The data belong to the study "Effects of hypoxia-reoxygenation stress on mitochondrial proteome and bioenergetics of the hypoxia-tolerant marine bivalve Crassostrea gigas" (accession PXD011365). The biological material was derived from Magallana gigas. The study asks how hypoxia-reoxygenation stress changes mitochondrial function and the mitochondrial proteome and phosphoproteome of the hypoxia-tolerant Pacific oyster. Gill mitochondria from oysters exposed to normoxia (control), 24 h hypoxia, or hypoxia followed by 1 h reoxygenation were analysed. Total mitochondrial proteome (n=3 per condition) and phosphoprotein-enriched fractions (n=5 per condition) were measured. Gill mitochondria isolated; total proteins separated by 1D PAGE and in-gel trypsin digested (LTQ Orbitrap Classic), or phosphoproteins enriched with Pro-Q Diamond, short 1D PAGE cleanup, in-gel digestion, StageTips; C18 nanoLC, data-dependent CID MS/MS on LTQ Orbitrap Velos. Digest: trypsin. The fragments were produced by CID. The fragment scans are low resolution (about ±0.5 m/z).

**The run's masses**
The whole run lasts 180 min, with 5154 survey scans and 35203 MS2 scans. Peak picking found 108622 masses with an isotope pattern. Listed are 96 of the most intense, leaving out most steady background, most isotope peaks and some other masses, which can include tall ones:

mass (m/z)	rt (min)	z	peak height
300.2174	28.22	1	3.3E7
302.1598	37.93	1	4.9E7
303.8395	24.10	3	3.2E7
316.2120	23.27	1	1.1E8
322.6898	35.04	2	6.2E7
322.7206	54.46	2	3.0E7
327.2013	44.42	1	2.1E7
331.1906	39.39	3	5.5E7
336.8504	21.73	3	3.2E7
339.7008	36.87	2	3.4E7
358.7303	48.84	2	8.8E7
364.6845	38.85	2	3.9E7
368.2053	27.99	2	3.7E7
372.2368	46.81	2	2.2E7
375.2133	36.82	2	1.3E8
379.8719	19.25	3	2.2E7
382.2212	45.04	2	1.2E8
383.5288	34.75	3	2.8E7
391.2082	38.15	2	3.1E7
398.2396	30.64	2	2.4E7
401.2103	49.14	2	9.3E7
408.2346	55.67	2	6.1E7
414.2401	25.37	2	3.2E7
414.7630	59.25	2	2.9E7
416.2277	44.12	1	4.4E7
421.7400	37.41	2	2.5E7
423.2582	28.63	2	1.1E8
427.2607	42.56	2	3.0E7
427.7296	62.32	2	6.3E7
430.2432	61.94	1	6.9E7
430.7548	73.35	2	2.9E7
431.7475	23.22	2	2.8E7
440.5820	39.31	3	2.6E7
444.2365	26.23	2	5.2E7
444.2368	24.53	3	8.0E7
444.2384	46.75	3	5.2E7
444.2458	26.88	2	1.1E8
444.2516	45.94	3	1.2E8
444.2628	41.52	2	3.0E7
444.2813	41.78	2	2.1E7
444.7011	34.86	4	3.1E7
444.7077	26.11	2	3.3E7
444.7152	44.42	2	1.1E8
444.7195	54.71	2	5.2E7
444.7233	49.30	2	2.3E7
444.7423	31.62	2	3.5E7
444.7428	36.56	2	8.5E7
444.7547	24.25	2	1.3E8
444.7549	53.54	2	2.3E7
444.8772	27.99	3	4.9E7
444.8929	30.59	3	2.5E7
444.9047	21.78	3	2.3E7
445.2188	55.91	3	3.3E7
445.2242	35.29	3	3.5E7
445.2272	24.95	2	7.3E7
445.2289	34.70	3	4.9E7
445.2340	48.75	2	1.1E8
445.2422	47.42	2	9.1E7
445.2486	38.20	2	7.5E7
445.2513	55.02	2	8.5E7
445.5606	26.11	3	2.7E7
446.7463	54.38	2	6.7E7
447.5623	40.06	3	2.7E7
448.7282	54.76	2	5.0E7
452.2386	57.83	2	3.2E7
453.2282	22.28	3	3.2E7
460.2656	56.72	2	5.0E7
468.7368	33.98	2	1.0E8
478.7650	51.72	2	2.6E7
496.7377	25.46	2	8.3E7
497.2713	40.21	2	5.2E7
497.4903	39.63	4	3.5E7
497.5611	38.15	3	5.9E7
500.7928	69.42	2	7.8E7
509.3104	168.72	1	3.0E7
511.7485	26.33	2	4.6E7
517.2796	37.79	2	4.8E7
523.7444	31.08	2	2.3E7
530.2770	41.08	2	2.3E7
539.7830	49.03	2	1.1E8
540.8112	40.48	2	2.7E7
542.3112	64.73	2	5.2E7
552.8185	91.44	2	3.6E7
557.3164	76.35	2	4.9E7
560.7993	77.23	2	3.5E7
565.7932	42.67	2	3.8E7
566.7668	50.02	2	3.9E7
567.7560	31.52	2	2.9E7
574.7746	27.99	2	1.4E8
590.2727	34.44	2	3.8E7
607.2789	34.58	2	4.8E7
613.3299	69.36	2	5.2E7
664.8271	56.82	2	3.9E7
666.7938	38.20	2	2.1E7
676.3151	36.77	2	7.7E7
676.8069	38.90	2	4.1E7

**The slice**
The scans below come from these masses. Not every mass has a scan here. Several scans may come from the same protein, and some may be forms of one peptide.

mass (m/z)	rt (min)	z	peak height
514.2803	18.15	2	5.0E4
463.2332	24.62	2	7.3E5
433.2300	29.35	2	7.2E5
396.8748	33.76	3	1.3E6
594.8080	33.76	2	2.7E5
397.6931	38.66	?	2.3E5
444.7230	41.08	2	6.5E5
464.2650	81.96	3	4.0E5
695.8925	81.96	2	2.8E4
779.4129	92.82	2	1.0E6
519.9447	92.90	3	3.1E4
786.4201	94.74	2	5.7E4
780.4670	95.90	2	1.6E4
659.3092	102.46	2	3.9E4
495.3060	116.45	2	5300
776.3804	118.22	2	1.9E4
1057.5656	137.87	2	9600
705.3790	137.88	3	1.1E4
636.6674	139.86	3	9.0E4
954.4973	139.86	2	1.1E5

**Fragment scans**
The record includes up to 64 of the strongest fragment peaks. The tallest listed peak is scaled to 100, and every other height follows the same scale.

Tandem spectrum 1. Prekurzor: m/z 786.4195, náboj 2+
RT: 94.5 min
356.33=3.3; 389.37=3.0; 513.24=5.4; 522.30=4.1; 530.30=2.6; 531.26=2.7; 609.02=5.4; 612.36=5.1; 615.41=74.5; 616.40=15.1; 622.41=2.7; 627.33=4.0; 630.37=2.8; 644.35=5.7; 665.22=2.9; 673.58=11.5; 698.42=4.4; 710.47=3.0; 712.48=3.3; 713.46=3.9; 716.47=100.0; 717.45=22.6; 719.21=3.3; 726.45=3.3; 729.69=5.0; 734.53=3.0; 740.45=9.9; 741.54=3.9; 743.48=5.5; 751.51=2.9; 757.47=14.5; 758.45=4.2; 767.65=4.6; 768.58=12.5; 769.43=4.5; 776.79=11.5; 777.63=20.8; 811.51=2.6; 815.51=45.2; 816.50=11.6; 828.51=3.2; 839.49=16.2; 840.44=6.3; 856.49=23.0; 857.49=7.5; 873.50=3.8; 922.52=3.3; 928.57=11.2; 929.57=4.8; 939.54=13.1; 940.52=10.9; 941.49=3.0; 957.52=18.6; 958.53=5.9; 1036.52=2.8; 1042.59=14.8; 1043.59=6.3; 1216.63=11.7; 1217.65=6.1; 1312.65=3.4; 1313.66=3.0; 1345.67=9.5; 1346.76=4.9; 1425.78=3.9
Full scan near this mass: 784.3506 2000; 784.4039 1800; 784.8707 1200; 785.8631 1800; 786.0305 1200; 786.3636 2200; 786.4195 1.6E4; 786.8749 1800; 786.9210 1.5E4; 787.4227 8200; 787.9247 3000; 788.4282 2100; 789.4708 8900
Labelled peaks: 389.37 is y3; 615.41 is y5; 716.47 is y6; 815.51 is y7; 928.57 is y8; 1042.59 is y9; 1216.63 is y10; 609.02 is y10++; 1345.67 is y11; 673.58 is y11++; 356.33 is b3; 530.30 is b4; 644.35 is b5; 757.47 is b6; 856.49 is b7; 957.52 is b8; 1312.65 is b11; 1425.78 is b12; 698.42 is y6-H2O; 627.33 is b5-NH3; 740.45 is b6-NH3; 839.49 is b7-NH3; 939.54 is b8-H2O; 1036.52 is b9-H2O; 828.51 is a7; 777.63 is prec-H2O++; 616.40 is y5 13C; 717.45 is y6 13C; 741.54 is b6-NH3 13C; 758.45 is b6 13C; 816.50 is y7 13C; 840.44 is b7-NH3 13C; 857.49 is b7 13C; 958.53 is b8 13C; 1043.59 is y9 13C; 1217.65 is y10 13C; 1313.66 is b11 13C; 1346.76 is y11 13C
Candidate: ILEC(pam)NLVTPEELK [good]
From: pyruvate dehydrogenase (acetyl-transferring) (CGI_10004181, K1QI11, Magallana gigas)

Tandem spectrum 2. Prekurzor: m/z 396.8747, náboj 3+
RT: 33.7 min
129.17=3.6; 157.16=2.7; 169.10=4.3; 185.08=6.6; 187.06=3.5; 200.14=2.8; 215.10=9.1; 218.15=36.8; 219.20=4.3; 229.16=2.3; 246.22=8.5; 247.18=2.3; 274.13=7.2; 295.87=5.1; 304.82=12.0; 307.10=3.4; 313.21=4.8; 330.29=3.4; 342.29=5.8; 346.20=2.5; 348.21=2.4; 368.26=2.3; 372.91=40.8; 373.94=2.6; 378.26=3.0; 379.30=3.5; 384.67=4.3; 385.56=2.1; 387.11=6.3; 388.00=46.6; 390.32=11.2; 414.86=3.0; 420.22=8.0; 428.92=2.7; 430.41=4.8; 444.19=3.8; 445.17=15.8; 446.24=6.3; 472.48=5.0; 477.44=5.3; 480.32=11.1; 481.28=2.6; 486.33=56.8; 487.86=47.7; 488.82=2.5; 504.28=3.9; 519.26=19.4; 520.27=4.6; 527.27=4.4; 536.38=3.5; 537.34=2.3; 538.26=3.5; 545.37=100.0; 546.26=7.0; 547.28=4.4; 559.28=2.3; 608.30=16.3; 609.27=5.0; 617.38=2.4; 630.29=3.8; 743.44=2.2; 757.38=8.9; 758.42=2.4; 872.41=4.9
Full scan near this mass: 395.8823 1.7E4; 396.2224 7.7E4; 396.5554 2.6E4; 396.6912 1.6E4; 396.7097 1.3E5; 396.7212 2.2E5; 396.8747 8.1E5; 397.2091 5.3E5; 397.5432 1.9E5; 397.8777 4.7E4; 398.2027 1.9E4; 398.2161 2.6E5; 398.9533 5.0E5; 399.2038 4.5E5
Labelled peaks: 218.15 is y2; 559.28 is y5; 372.91 is y7++; 430.41 is y8++; 487.86 is y9++; 545.37 is y10++; 215.10 is b2; 445.17 is b4; 630.29 is b6; 743.44 is b7; 486.33 is b9++; 187.06 is a2
Candidate: VDDDGKIIDAK [firm]
From: Iron-sulfur cluster assembly enzyme ISCU (CGI_10021872, K1R4F0, Magallana gigas)

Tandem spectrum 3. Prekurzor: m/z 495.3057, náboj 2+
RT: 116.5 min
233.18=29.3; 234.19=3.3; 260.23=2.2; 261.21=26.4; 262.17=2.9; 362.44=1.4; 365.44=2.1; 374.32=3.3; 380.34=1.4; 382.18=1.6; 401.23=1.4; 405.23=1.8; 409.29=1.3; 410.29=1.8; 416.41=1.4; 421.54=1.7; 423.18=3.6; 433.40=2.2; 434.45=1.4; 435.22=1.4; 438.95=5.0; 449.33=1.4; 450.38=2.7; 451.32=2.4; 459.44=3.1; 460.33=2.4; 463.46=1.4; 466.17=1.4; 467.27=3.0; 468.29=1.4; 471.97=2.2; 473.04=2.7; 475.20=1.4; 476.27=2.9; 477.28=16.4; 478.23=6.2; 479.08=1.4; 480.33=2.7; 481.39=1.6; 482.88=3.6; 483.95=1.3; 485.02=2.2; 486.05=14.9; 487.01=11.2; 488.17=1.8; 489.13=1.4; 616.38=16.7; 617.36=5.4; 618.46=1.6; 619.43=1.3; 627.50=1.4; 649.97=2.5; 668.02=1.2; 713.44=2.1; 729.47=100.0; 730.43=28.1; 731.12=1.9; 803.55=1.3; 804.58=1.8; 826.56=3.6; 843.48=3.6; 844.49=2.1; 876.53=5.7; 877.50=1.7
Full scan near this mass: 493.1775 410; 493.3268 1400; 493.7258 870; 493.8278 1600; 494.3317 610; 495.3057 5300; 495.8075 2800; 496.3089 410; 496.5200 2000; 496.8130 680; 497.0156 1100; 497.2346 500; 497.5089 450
Labelled peaks: 260.23 is y2; 616.38 is y5; 729.47 is y6; 365.44 is y6++; 876.53 is y7; 438.95 is y7++; 261.21 is b2; 374.32 is b3; 617.36 is b5; 730.43 is b6; 843.48 is b7; 713.44 is b6-NH3; 826.56 is b7-NH3; 233.18 is a2; 486.05 is prec-H2O++; 618.46 is b5 13C; 844.49 is b7 13C; 877.50 is y7 13C
Candidate: LFLENIIK [tentative] or LFIENLIK [tentative]
From: non-specific serine/threonine protein kinase (CGI_10025899, K1RGW2, Magallana gigas)

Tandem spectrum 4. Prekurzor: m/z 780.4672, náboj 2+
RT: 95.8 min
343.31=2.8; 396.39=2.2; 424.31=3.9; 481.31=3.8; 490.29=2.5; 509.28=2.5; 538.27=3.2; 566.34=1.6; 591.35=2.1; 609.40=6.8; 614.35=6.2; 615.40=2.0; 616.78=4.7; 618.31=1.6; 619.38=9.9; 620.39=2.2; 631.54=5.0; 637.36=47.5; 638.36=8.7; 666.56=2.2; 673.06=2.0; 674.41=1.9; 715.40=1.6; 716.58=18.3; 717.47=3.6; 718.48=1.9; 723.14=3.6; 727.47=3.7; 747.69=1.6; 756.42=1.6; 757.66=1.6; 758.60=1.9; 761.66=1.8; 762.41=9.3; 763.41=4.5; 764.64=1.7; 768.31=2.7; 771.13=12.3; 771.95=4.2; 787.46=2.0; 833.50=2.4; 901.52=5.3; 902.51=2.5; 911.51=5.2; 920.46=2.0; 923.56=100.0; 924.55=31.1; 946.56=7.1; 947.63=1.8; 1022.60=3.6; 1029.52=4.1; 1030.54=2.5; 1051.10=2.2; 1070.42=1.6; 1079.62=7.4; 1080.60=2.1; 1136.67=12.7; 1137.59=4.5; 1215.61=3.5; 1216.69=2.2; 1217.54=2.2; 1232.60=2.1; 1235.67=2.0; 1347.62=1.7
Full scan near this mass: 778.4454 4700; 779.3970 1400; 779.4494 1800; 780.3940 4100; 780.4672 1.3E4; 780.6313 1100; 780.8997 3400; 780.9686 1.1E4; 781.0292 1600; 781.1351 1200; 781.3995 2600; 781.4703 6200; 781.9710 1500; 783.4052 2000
Labelled peaks: 614.35 is y6; 727.47 is y7; 923.56 is y9; 1022.60 is y10; 1079.62 is y11; 1136.67 is y12; 1235.67 is y13; 716.58 is y15++; 424.31 is b5; 481.31 is b6; 538.27 is b7; 637.36 is b8; 833.50 is b10; 946.56 is b11; 619.38 is b8-H2O; 396.39 is a5; 771.13 is prec-H2O++; 615.40 is y6 13C; 620.39 is b8-H2O 13C; 638.36 is b8 13C; 924.55 is y9 13C; 947.63 is b11 13C; 1080.60 is y11 13C; 1137.59 is y12 13C
Candidate: GAPVVGGVPVLPTVAAR [firm]
From: Epidermal growth factor receptor substrate 15-like 1 (CGI_10006360, K1PN15, Magallana gigas)

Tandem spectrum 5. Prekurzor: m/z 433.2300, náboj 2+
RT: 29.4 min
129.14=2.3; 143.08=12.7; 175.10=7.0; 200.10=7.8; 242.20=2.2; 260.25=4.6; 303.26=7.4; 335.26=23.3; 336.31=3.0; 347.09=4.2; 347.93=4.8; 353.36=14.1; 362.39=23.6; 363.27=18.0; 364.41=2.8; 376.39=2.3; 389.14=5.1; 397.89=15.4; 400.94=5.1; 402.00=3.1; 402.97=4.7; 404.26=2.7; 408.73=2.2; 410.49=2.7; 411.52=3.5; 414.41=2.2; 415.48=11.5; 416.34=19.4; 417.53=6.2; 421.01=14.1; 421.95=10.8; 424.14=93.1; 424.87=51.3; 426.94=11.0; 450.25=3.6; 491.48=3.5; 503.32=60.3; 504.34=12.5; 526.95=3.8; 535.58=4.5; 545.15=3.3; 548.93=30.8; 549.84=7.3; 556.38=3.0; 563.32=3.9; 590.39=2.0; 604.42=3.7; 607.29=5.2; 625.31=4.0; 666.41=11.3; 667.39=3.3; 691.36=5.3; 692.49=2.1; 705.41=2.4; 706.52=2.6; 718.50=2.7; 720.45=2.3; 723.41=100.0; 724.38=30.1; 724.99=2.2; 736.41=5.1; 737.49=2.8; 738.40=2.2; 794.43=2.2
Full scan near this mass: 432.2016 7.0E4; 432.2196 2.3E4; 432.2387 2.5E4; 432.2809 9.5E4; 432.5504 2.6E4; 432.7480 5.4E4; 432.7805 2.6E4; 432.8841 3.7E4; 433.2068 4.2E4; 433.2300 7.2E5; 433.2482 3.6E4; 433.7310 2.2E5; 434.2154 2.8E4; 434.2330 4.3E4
Labelled peaks: 175.10 is y1; 303.26 is y2; 416.34 is y3; 503.32 is y4; 666.41 is y5; 723.41 is y6; 362.39 is y6++; 794.43 is y7; 397.89 is y7++; 143.08 is b2; 200.10 is b3; 450.25 is b5; 563.32 is b6; 691.36 is b7; 705.41 is y6-H2O; 353.36 is y6-H2O++; 424.14 is prec-H2O++; 417.53 is y3 13C; 504.34 is y4 13C; 667.39 is y5 13C; 692.49 is b7 13C; 724.38 is y6 13C
Candidate: AAGYSLQR [firm]
From: Dihydrolipoamide acetyltransferase component of pyruvate dehydrogenase complex (A0A8W8NHE3, Magallana gigas)

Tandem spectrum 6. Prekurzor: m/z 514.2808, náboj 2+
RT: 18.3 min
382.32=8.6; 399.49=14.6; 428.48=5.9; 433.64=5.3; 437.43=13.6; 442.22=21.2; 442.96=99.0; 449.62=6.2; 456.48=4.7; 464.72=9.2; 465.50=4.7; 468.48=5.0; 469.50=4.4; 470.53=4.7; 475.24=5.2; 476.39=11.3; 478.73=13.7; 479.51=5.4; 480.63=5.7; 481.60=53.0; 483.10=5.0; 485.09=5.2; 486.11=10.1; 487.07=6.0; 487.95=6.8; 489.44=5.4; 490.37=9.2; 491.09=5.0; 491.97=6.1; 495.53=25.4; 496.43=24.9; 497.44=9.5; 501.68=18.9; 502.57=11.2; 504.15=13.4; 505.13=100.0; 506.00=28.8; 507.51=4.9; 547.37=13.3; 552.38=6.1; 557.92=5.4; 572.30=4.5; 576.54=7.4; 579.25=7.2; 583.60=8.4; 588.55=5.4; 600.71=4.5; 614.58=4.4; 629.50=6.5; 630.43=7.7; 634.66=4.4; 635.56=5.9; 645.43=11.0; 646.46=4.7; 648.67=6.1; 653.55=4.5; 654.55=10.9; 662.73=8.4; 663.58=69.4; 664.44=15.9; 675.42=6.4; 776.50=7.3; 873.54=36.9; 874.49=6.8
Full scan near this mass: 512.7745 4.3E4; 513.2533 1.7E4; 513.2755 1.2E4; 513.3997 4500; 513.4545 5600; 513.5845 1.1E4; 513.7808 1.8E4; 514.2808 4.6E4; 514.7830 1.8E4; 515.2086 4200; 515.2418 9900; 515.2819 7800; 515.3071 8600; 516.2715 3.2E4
Labelled peaks: 476.39 is y4; 547.37 is y5; 675.42 is y6; 776.50 is y7; 873.54 is y8; 437.43 is y8++; 486.11 is y9++; 552.38 is b6; 505.13 is prec-H2O++; 874.49 is y8 13C
Candidate: GPPTQATVTR [firm]
From: pyruvate dehydrogenase (acetyl-transferring) (CGI_10004181, K1QI11, Magallana gigas)

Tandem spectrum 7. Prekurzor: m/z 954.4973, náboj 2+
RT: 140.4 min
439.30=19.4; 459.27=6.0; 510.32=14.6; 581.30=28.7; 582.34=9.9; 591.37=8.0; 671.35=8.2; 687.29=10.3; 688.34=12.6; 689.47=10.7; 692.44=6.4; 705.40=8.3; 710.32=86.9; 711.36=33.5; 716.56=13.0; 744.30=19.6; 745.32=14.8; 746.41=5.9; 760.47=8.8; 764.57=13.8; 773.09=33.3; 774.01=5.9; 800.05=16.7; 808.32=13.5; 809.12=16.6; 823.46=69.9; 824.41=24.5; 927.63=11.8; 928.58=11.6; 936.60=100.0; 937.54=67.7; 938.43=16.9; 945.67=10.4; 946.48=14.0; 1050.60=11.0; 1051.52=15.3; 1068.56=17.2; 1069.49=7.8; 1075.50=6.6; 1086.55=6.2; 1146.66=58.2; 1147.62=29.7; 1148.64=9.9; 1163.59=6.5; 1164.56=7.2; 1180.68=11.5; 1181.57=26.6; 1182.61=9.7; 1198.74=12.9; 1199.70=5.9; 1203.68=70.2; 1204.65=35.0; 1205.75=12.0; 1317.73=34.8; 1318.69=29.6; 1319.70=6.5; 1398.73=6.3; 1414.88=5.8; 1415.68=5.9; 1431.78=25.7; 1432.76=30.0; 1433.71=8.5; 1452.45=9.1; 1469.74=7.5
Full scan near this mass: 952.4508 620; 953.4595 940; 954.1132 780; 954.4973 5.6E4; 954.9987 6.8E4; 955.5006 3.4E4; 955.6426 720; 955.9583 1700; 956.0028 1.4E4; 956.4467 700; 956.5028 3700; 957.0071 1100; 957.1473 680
Labelled peaks: 439.30 is y3; 510.32 is y4; 581.30 is y5; 710.32 is y6; 823.46 is y7; 936.60 is y8; 1146.66 is y10; 1203.68 is y11; 1317.73 is y12; 1431.78 is y13; 716.56 is y13++; 773.09 is y14++; 591.37 is b5; 705.40 is b6; 1198.74 is b11; 1398.73 is b13; 1469.74 is b14; 692.44 is y6-H2O; 1414.88 is y13-NH3; 459.27 is b4-H2O; 687.29 is b6-H2O; 688.34 is b6-NH3; 744.30 is b7-H2O; 1068.56 is b10-NH3; 1180.68 is b11-H2O; 1181.57 is b11-NH3; 945.67 is prec-H2O++; 582.34 is y5 13C; 711.36 is y6 13C; 824.41 is y7 13C; 937.54 is y8 13C; 1069.49 is b10-NH3 13C; 1147.62 is y10 13C; 1182.61 is b11-NH3 13C; 1199.70 is b11 13C; 1204.65 is y11 13C; 1318.69 is y12 13C; 1415.68 is y13-NH3 13C
Candidate: EYALNNGPILIEAATYR [firm]
From: pyruvate dehydrogenase (acetyl-transferring) (CGI_10004181, K1QI11, Magallana gigas)

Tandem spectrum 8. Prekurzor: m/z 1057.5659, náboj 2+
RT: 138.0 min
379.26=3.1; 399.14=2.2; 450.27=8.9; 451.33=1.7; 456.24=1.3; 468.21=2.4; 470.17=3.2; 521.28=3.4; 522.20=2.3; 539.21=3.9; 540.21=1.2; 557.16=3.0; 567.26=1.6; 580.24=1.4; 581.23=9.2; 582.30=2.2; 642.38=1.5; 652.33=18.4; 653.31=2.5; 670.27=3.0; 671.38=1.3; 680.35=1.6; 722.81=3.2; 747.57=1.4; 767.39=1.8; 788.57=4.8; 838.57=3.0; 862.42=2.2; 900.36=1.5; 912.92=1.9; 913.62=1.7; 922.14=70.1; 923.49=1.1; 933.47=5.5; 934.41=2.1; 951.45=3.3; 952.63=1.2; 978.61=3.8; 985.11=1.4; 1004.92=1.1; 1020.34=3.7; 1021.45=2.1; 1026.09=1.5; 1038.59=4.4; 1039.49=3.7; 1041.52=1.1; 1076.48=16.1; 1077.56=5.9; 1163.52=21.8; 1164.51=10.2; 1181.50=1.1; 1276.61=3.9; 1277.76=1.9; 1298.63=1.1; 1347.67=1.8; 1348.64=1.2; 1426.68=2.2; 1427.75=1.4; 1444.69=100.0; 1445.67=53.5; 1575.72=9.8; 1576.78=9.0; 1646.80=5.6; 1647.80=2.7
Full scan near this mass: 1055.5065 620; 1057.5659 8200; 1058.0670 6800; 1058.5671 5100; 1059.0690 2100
Labelled peaks: 1076.48 is y10; 1163.52 is y11; 1276.61 is y12; 1444.69 is y14; 722.81 is y14++; 1575.72 is y15; 788.57 is y15++; 1646.80 is y16; 922.14 is y18++; 978.61 is y19++; 468.21 is b5; 539.21 is b6; 670.27 is b7; 838.57 is b9; 951.45 is b10; 1038.59 is b11; 1426.68 is y14-H2O; 450.27 is b5-H2O; 521.28 is b6-H2O; 652.33 is b7-H2O; 933.47 is b10-H2O; 1020.34 is b11-H2O; 451.33 is b5-H2O 13C; 540.21 is b6 13C; 671.38 is b7 13C; 934.41 is b10-H2O 13C; 952.63 is b10 13C; 1021.45 is b11-H2O 13C; 1077.56 is y10 13C; 1164.51 is y11 13C; 1277.76 is y12 13C; 1445.67 is y14 13C; 1576.78 is y15 13C; 1647.80 is y16 13C
Candidate: ASIPVAMPALSPTMTEGTIVK [firm]
From: Dihydrolipoamide acetyltransferase component of pyruvate dehydrogenase complex (A0A8W8NHE3, Magallana gigas)

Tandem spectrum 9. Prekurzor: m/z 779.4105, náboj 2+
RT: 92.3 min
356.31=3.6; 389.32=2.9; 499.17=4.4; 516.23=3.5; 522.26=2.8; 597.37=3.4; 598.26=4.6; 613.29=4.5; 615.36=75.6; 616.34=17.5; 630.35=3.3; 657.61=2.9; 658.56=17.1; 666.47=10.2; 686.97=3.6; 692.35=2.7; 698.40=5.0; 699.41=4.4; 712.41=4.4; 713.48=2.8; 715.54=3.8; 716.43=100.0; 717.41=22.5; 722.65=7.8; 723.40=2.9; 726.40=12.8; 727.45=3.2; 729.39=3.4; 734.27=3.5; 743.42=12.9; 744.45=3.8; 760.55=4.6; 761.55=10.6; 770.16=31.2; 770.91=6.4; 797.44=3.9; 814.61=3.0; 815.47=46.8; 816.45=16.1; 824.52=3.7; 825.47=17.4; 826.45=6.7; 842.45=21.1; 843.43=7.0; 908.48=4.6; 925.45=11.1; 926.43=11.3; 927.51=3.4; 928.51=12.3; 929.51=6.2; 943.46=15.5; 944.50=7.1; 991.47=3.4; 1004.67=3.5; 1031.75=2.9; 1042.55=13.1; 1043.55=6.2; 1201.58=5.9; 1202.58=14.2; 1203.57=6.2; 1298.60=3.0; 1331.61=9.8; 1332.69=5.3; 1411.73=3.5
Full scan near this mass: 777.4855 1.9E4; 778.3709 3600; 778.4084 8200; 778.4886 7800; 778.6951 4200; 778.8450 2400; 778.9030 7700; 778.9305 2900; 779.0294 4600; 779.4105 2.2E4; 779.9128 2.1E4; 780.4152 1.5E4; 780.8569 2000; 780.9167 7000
Against scan 1, the neutral mass is about 14.02 Da lighter. Recurring here: that scan's b3, y3, y5, y6, y7, y8 and y9. Shifted by that mass: that scan's b4 to 516.23, b5 to 630.35, b6 to 743.42, b7 to 842.45, b8 to 943.46.
Labelled peaks: 389.32 is y3; 615.36 is y5; 716.43 is y6; 815.47 is y7; 928.51 is y8; 1042.55 is y9; 1202.58 is y10; 1331.61 is y11; 666.47 is y11++; 356.31 is b3; 516.23 is b4; 630.35 is b5; 743.42 is b6; 842.45 is b7; 943.46 is b8; 1298.60 is b11; 1411.73 is b12; 597.37 is y5-H2O; 598.26 is y5-NH3; 698.40 is y6-H2O; 797.44 is y7-H2O; 613.29 is b5-NH3; 726.40 is b6-NH3; 824.52 is b7-H2O; 825.47 is b7-NH3; 925.45 is b8-H2O; 926.43 is b8-NH3; 770.16 is prec-H2O++; 616.34 is y5 13C; 717.41 is y6 13C; 727.45 is b6-NH3 13C; 744.45 is b6 13C; 816.45 is y7 13C; 826.45 is b7-NH3 13C; 843.43 is b7 13C; 927.51 is b8-NH3 13C; 929.51 is y8 13C; 944.50 is b8 13C; 1043.55 is y9 13C; 1203.57 is y10 13C; 1332.69 is y11 13C
Candidate: ILEC(cam)NLVTPEELK [firm]
From: pyruvate dehydrogenase (acetyl-transferring) (CGI_10004181, K1QI11, Magallana gigas)

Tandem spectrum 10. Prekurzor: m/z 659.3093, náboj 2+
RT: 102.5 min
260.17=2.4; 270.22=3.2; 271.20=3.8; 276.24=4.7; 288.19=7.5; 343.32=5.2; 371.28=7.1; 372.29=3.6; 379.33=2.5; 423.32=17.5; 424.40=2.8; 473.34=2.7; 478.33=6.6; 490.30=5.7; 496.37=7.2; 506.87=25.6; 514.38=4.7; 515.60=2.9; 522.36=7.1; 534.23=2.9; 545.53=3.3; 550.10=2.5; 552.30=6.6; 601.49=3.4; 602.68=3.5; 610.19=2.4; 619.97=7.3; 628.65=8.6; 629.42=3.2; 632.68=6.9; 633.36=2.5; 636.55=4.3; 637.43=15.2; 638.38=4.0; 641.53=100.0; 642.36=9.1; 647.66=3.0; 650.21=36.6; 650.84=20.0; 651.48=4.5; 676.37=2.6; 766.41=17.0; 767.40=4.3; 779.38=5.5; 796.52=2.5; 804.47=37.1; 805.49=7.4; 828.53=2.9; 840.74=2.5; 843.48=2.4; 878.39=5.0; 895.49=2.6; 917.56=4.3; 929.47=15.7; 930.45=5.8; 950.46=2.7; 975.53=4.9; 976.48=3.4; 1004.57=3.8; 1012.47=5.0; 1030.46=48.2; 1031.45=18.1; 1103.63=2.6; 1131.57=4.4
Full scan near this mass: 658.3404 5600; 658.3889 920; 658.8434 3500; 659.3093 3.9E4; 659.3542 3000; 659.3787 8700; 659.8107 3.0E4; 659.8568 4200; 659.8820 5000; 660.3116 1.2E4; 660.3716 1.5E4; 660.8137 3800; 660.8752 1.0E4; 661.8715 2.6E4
Labelled peaks: 276.24 is y2; 423.32 is y3; 522.36 is y4; 637.43 is y5; 766.41 is y6; 929.47 is y7; 1030.46 is y8; 1131.57 is y9; 288.19 is b2; 552.30 is b4; 895.49 is b7; 1012.47 is y8-H2O; 506.87 is y8-H2O++; 270.22 is b2-H2O; 371.28 is b3-H2O; 534.23 is b4-H2O; 260.17 is a2; 650.21 is prec-H2O++; 424.40 is y3 13C; 638.38 is y5 13C; 767.40 is y6 13C; 930.45 is y7 13C; 1031.45 is y8 13C
Candidate: WTTYEDVFTR [firm]
From: long-chain-fatty-acid--CoA ligase (A0A8W8IL50, Magallana gigas)

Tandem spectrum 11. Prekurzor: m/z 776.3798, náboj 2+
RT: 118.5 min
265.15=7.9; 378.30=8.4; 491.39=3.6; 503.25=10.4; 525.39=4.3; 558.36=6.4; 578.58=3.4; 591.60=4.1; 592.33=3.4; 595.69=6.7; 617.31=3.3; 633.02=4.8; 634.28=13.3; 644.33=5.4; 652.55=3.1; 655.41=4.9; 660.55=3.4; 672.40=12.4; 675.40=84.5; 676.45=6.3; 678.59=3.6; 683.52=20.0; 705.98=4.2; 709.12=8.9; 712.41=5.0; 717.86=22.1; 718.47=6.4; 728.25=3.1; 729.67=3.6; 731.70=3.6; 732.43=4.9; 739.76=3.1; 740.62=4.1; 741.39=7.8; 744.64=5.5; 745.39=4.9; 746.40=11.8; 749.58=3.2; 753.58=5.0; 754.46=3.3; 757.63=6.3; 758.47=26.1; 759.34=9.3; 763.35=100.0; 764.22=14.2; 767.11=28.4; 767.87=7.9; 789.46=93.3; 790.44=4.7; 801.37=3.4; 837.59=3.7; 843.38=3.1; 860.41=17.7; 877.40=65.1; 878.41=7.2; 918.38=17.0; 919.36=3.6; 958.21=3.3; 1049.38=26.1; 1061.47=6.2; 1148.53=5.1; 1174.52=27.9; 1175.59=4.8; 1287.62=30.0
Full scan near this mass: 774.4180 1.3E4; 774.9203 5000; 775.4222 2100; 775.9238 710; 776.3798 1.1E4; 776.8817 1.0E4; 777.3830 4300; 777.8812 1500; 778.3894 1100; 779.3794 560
Labelled peaks: 265.15 is y2; 378.30 is y3; 491.39 is y4; 675.40 is y6; 789.46 is y7; 918.38 is y8; 1049.38 is y9; 1148.53 is y10; 503.25 is b4; 634.28 is b5; 763.35 is b6; 877.40 is b7; 1061.47 is b9; 1174.52 is b10; 1287.62 is b11; 617.31 is b5-NH3; 745.39 is b6-H2O; 746.40 is b6-NH3; 860.41 is b7-NH3; 676.45 is y6 13C; 764.22 is b6 13C; 790.44 is y7 13C; 878.41 is b7 13C; 919.36 is y8 13C; 1175.59 is b10 13C
Candidate: FQQVMENPSLLM(ox)V [firm]
From: Dihydrolipoamide acetyltransferase component of pyruvate dehydrogenase complex (A0A8W8NHE3, Magallana gigas)

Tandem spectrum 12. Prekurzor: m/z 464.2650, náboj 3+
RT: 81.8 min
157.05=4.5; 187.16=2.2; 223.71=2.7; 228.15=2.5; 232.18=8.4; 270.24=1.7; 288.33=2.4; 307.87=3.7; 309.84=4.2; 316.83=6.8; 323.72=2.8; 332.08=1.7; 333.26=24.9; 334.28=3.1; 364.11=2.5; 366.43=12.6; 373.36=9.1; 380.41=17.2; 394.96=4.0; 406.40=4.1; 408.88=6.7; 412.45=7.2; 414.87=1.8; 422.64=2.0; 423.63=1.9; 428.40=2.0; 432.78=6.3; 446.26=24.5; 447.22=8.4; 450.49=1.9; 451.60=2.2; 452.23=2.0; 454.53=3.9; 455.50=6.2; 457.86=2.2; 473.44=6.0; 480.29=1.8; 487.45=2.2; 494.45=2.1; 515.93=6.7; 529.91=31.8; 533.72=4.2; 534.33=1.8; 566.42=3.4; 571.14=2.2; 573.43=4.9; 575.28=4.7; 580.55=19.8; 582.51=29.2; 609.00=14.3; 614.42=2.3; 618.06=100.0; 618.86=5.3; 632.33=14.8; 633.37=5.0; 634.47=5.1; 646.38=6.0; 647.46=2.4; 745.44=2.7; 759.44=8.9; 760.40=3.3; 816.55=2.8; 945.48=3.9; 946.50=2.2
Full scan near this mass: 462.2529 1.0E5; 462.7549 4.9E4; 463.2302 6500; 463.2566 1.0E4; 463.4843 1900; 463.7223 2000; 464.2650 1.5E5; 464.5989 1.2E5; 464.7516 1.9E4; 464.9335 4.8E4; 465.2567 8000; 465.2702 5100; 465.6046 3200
Labelled peaks: 232.18 is y2; 333.26 is y3; 446.26 is y4; 575.28 is y5; 632.33 is y6; 745.44 is y7; 373.36 is y7++; 582.51 is y11++; 618.06 is y12++; 157.05 is b2; 228.15 is b3; 646.38 is b7; 323.72 is b7++; 759.44 is b8; 380.41 is b8++; 816.55 is b9; 408.88 is b9++; 945.48 is b10; 473.44 is b10++; 529.91 is b11++; 580.55 is b12++; 614.42 is y6-H2O; 609.00 is b13++ or y12-H2O++; 447.22 is y4 13C; 633.37 is y6 13C; 647.46 is b7 13C; 760.40 is b8 13C; 946.50 is b10 13C
Candidate: GVAPHAILGELTGR [firm]
From: pyruvate dehydrogenase (acetyl-transferring) (CGI_10004181, K1QI11, Magallana gigas)

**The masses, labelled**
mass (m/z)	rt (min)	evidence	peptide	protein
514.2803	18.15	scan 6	GPPTQATVTR	pyruvate dehydrogenase (acetyl-transferring) (K1QI11)
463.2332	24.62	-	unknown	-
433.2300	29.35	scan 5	AAGYSLQR	Dihydrolipoamide acetyltransferase component of pyruvate dehydrogenase complex (A0A8W8NHE3)
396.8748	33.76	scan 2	VDDDGKIIDAK	Iron-sulfur cluster assembly enzyme ISCU (K1R4F0)
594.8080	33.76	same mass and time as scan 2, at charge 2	VDDDGKIIDAK	Iron-sulfur cluster assembly enzyme ISCU (K1R4F0)
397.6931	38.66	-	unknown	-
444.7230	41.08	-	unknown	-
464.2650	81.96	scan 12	GVAPHAILGELTGR	pyruvate dehydrogenase (acetyl-transferring) (K1QI11)
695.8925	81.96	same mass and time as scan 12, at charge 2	GVAPHAILGELTGR	pyruvate dehydrogenase (acetyl-transferring) (K1QI11)
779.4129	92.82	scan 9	ILEC(cam)NLVTPEELK	pyruvate dehydrogenase (acetyl-transferring) (K1QI11)
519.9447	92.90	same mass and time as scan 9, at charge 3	ILEC(cam)NLVTPEELK	pyruvate dehydrogenase (acetyl-transferring) (K1QI11)
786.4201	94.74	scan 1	ILEC(pam)NLVTPEELK	pyruvate dehydrogenase (acetyl-transferring) (K1QI11)
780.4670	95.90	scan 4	GAPVVGGVPVLPTVAAR	Epidermal growth factor receptor substrate 15-like 1 (K1PN15)
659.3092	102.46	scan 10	WTTYEDVFTR	long-chain-fatty-acid--CoA ligase (A0A8W8IL50)
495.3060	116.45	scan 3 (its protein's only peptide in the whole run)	LFLENIIK (I or L uncertain)	non-specific serine/threonine protein kinase (K1RGW2) (rests on one peptide)
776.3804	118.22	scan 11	FQQVMENPSLLM(ox)V	Dihydrolipoamide acetyltransferase component of pyruvate dehydrogenase complex (A0A8W8NHE3)
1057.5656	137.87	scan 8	ASIPVAMPALSPTMTEGTIVK	Dihydrolipoamide acetyltransferase component of pyruvate dehydrogenase complex (A0A8W8NHE3)
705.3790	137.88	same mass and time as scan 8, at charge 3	ASIPVAMPALSPTMTEGTIVK	Dihydrolipoamide acetyltransferase component of pyruvate dehydrogenase complex (A0A8W8NHE3)
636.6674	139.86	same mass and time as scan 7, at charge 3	EYALNNGPILIEAATYR	pyruvate dehydrogenase (acetyl-transferring) (K1QI11)
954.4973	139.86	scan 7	EYALNNGPILIEAATYR	pyruvate dehydrogenase (acetyl-transferring) (K1QI11)

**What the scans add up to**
- Scans 1, 6, 7, 9 and 12: 4 peptides of pyruvate dehydrogenase (acetyl-transferring) (CGI_10004181, K1QI11, Magallana gigas). These scans cover residues 48-57, 186-199, 329-345 and 381-393 of its 447 residues.
- Scans 5, 8 and 11: 3 peptides of Dihydrolipoamide acetyltransferase component of pyruvate dehydrogenase complex (A0A8W8NHE3, Magallana gigas). These scans cover residues 48-68, 315-322 and 462-474 of its 474 residues.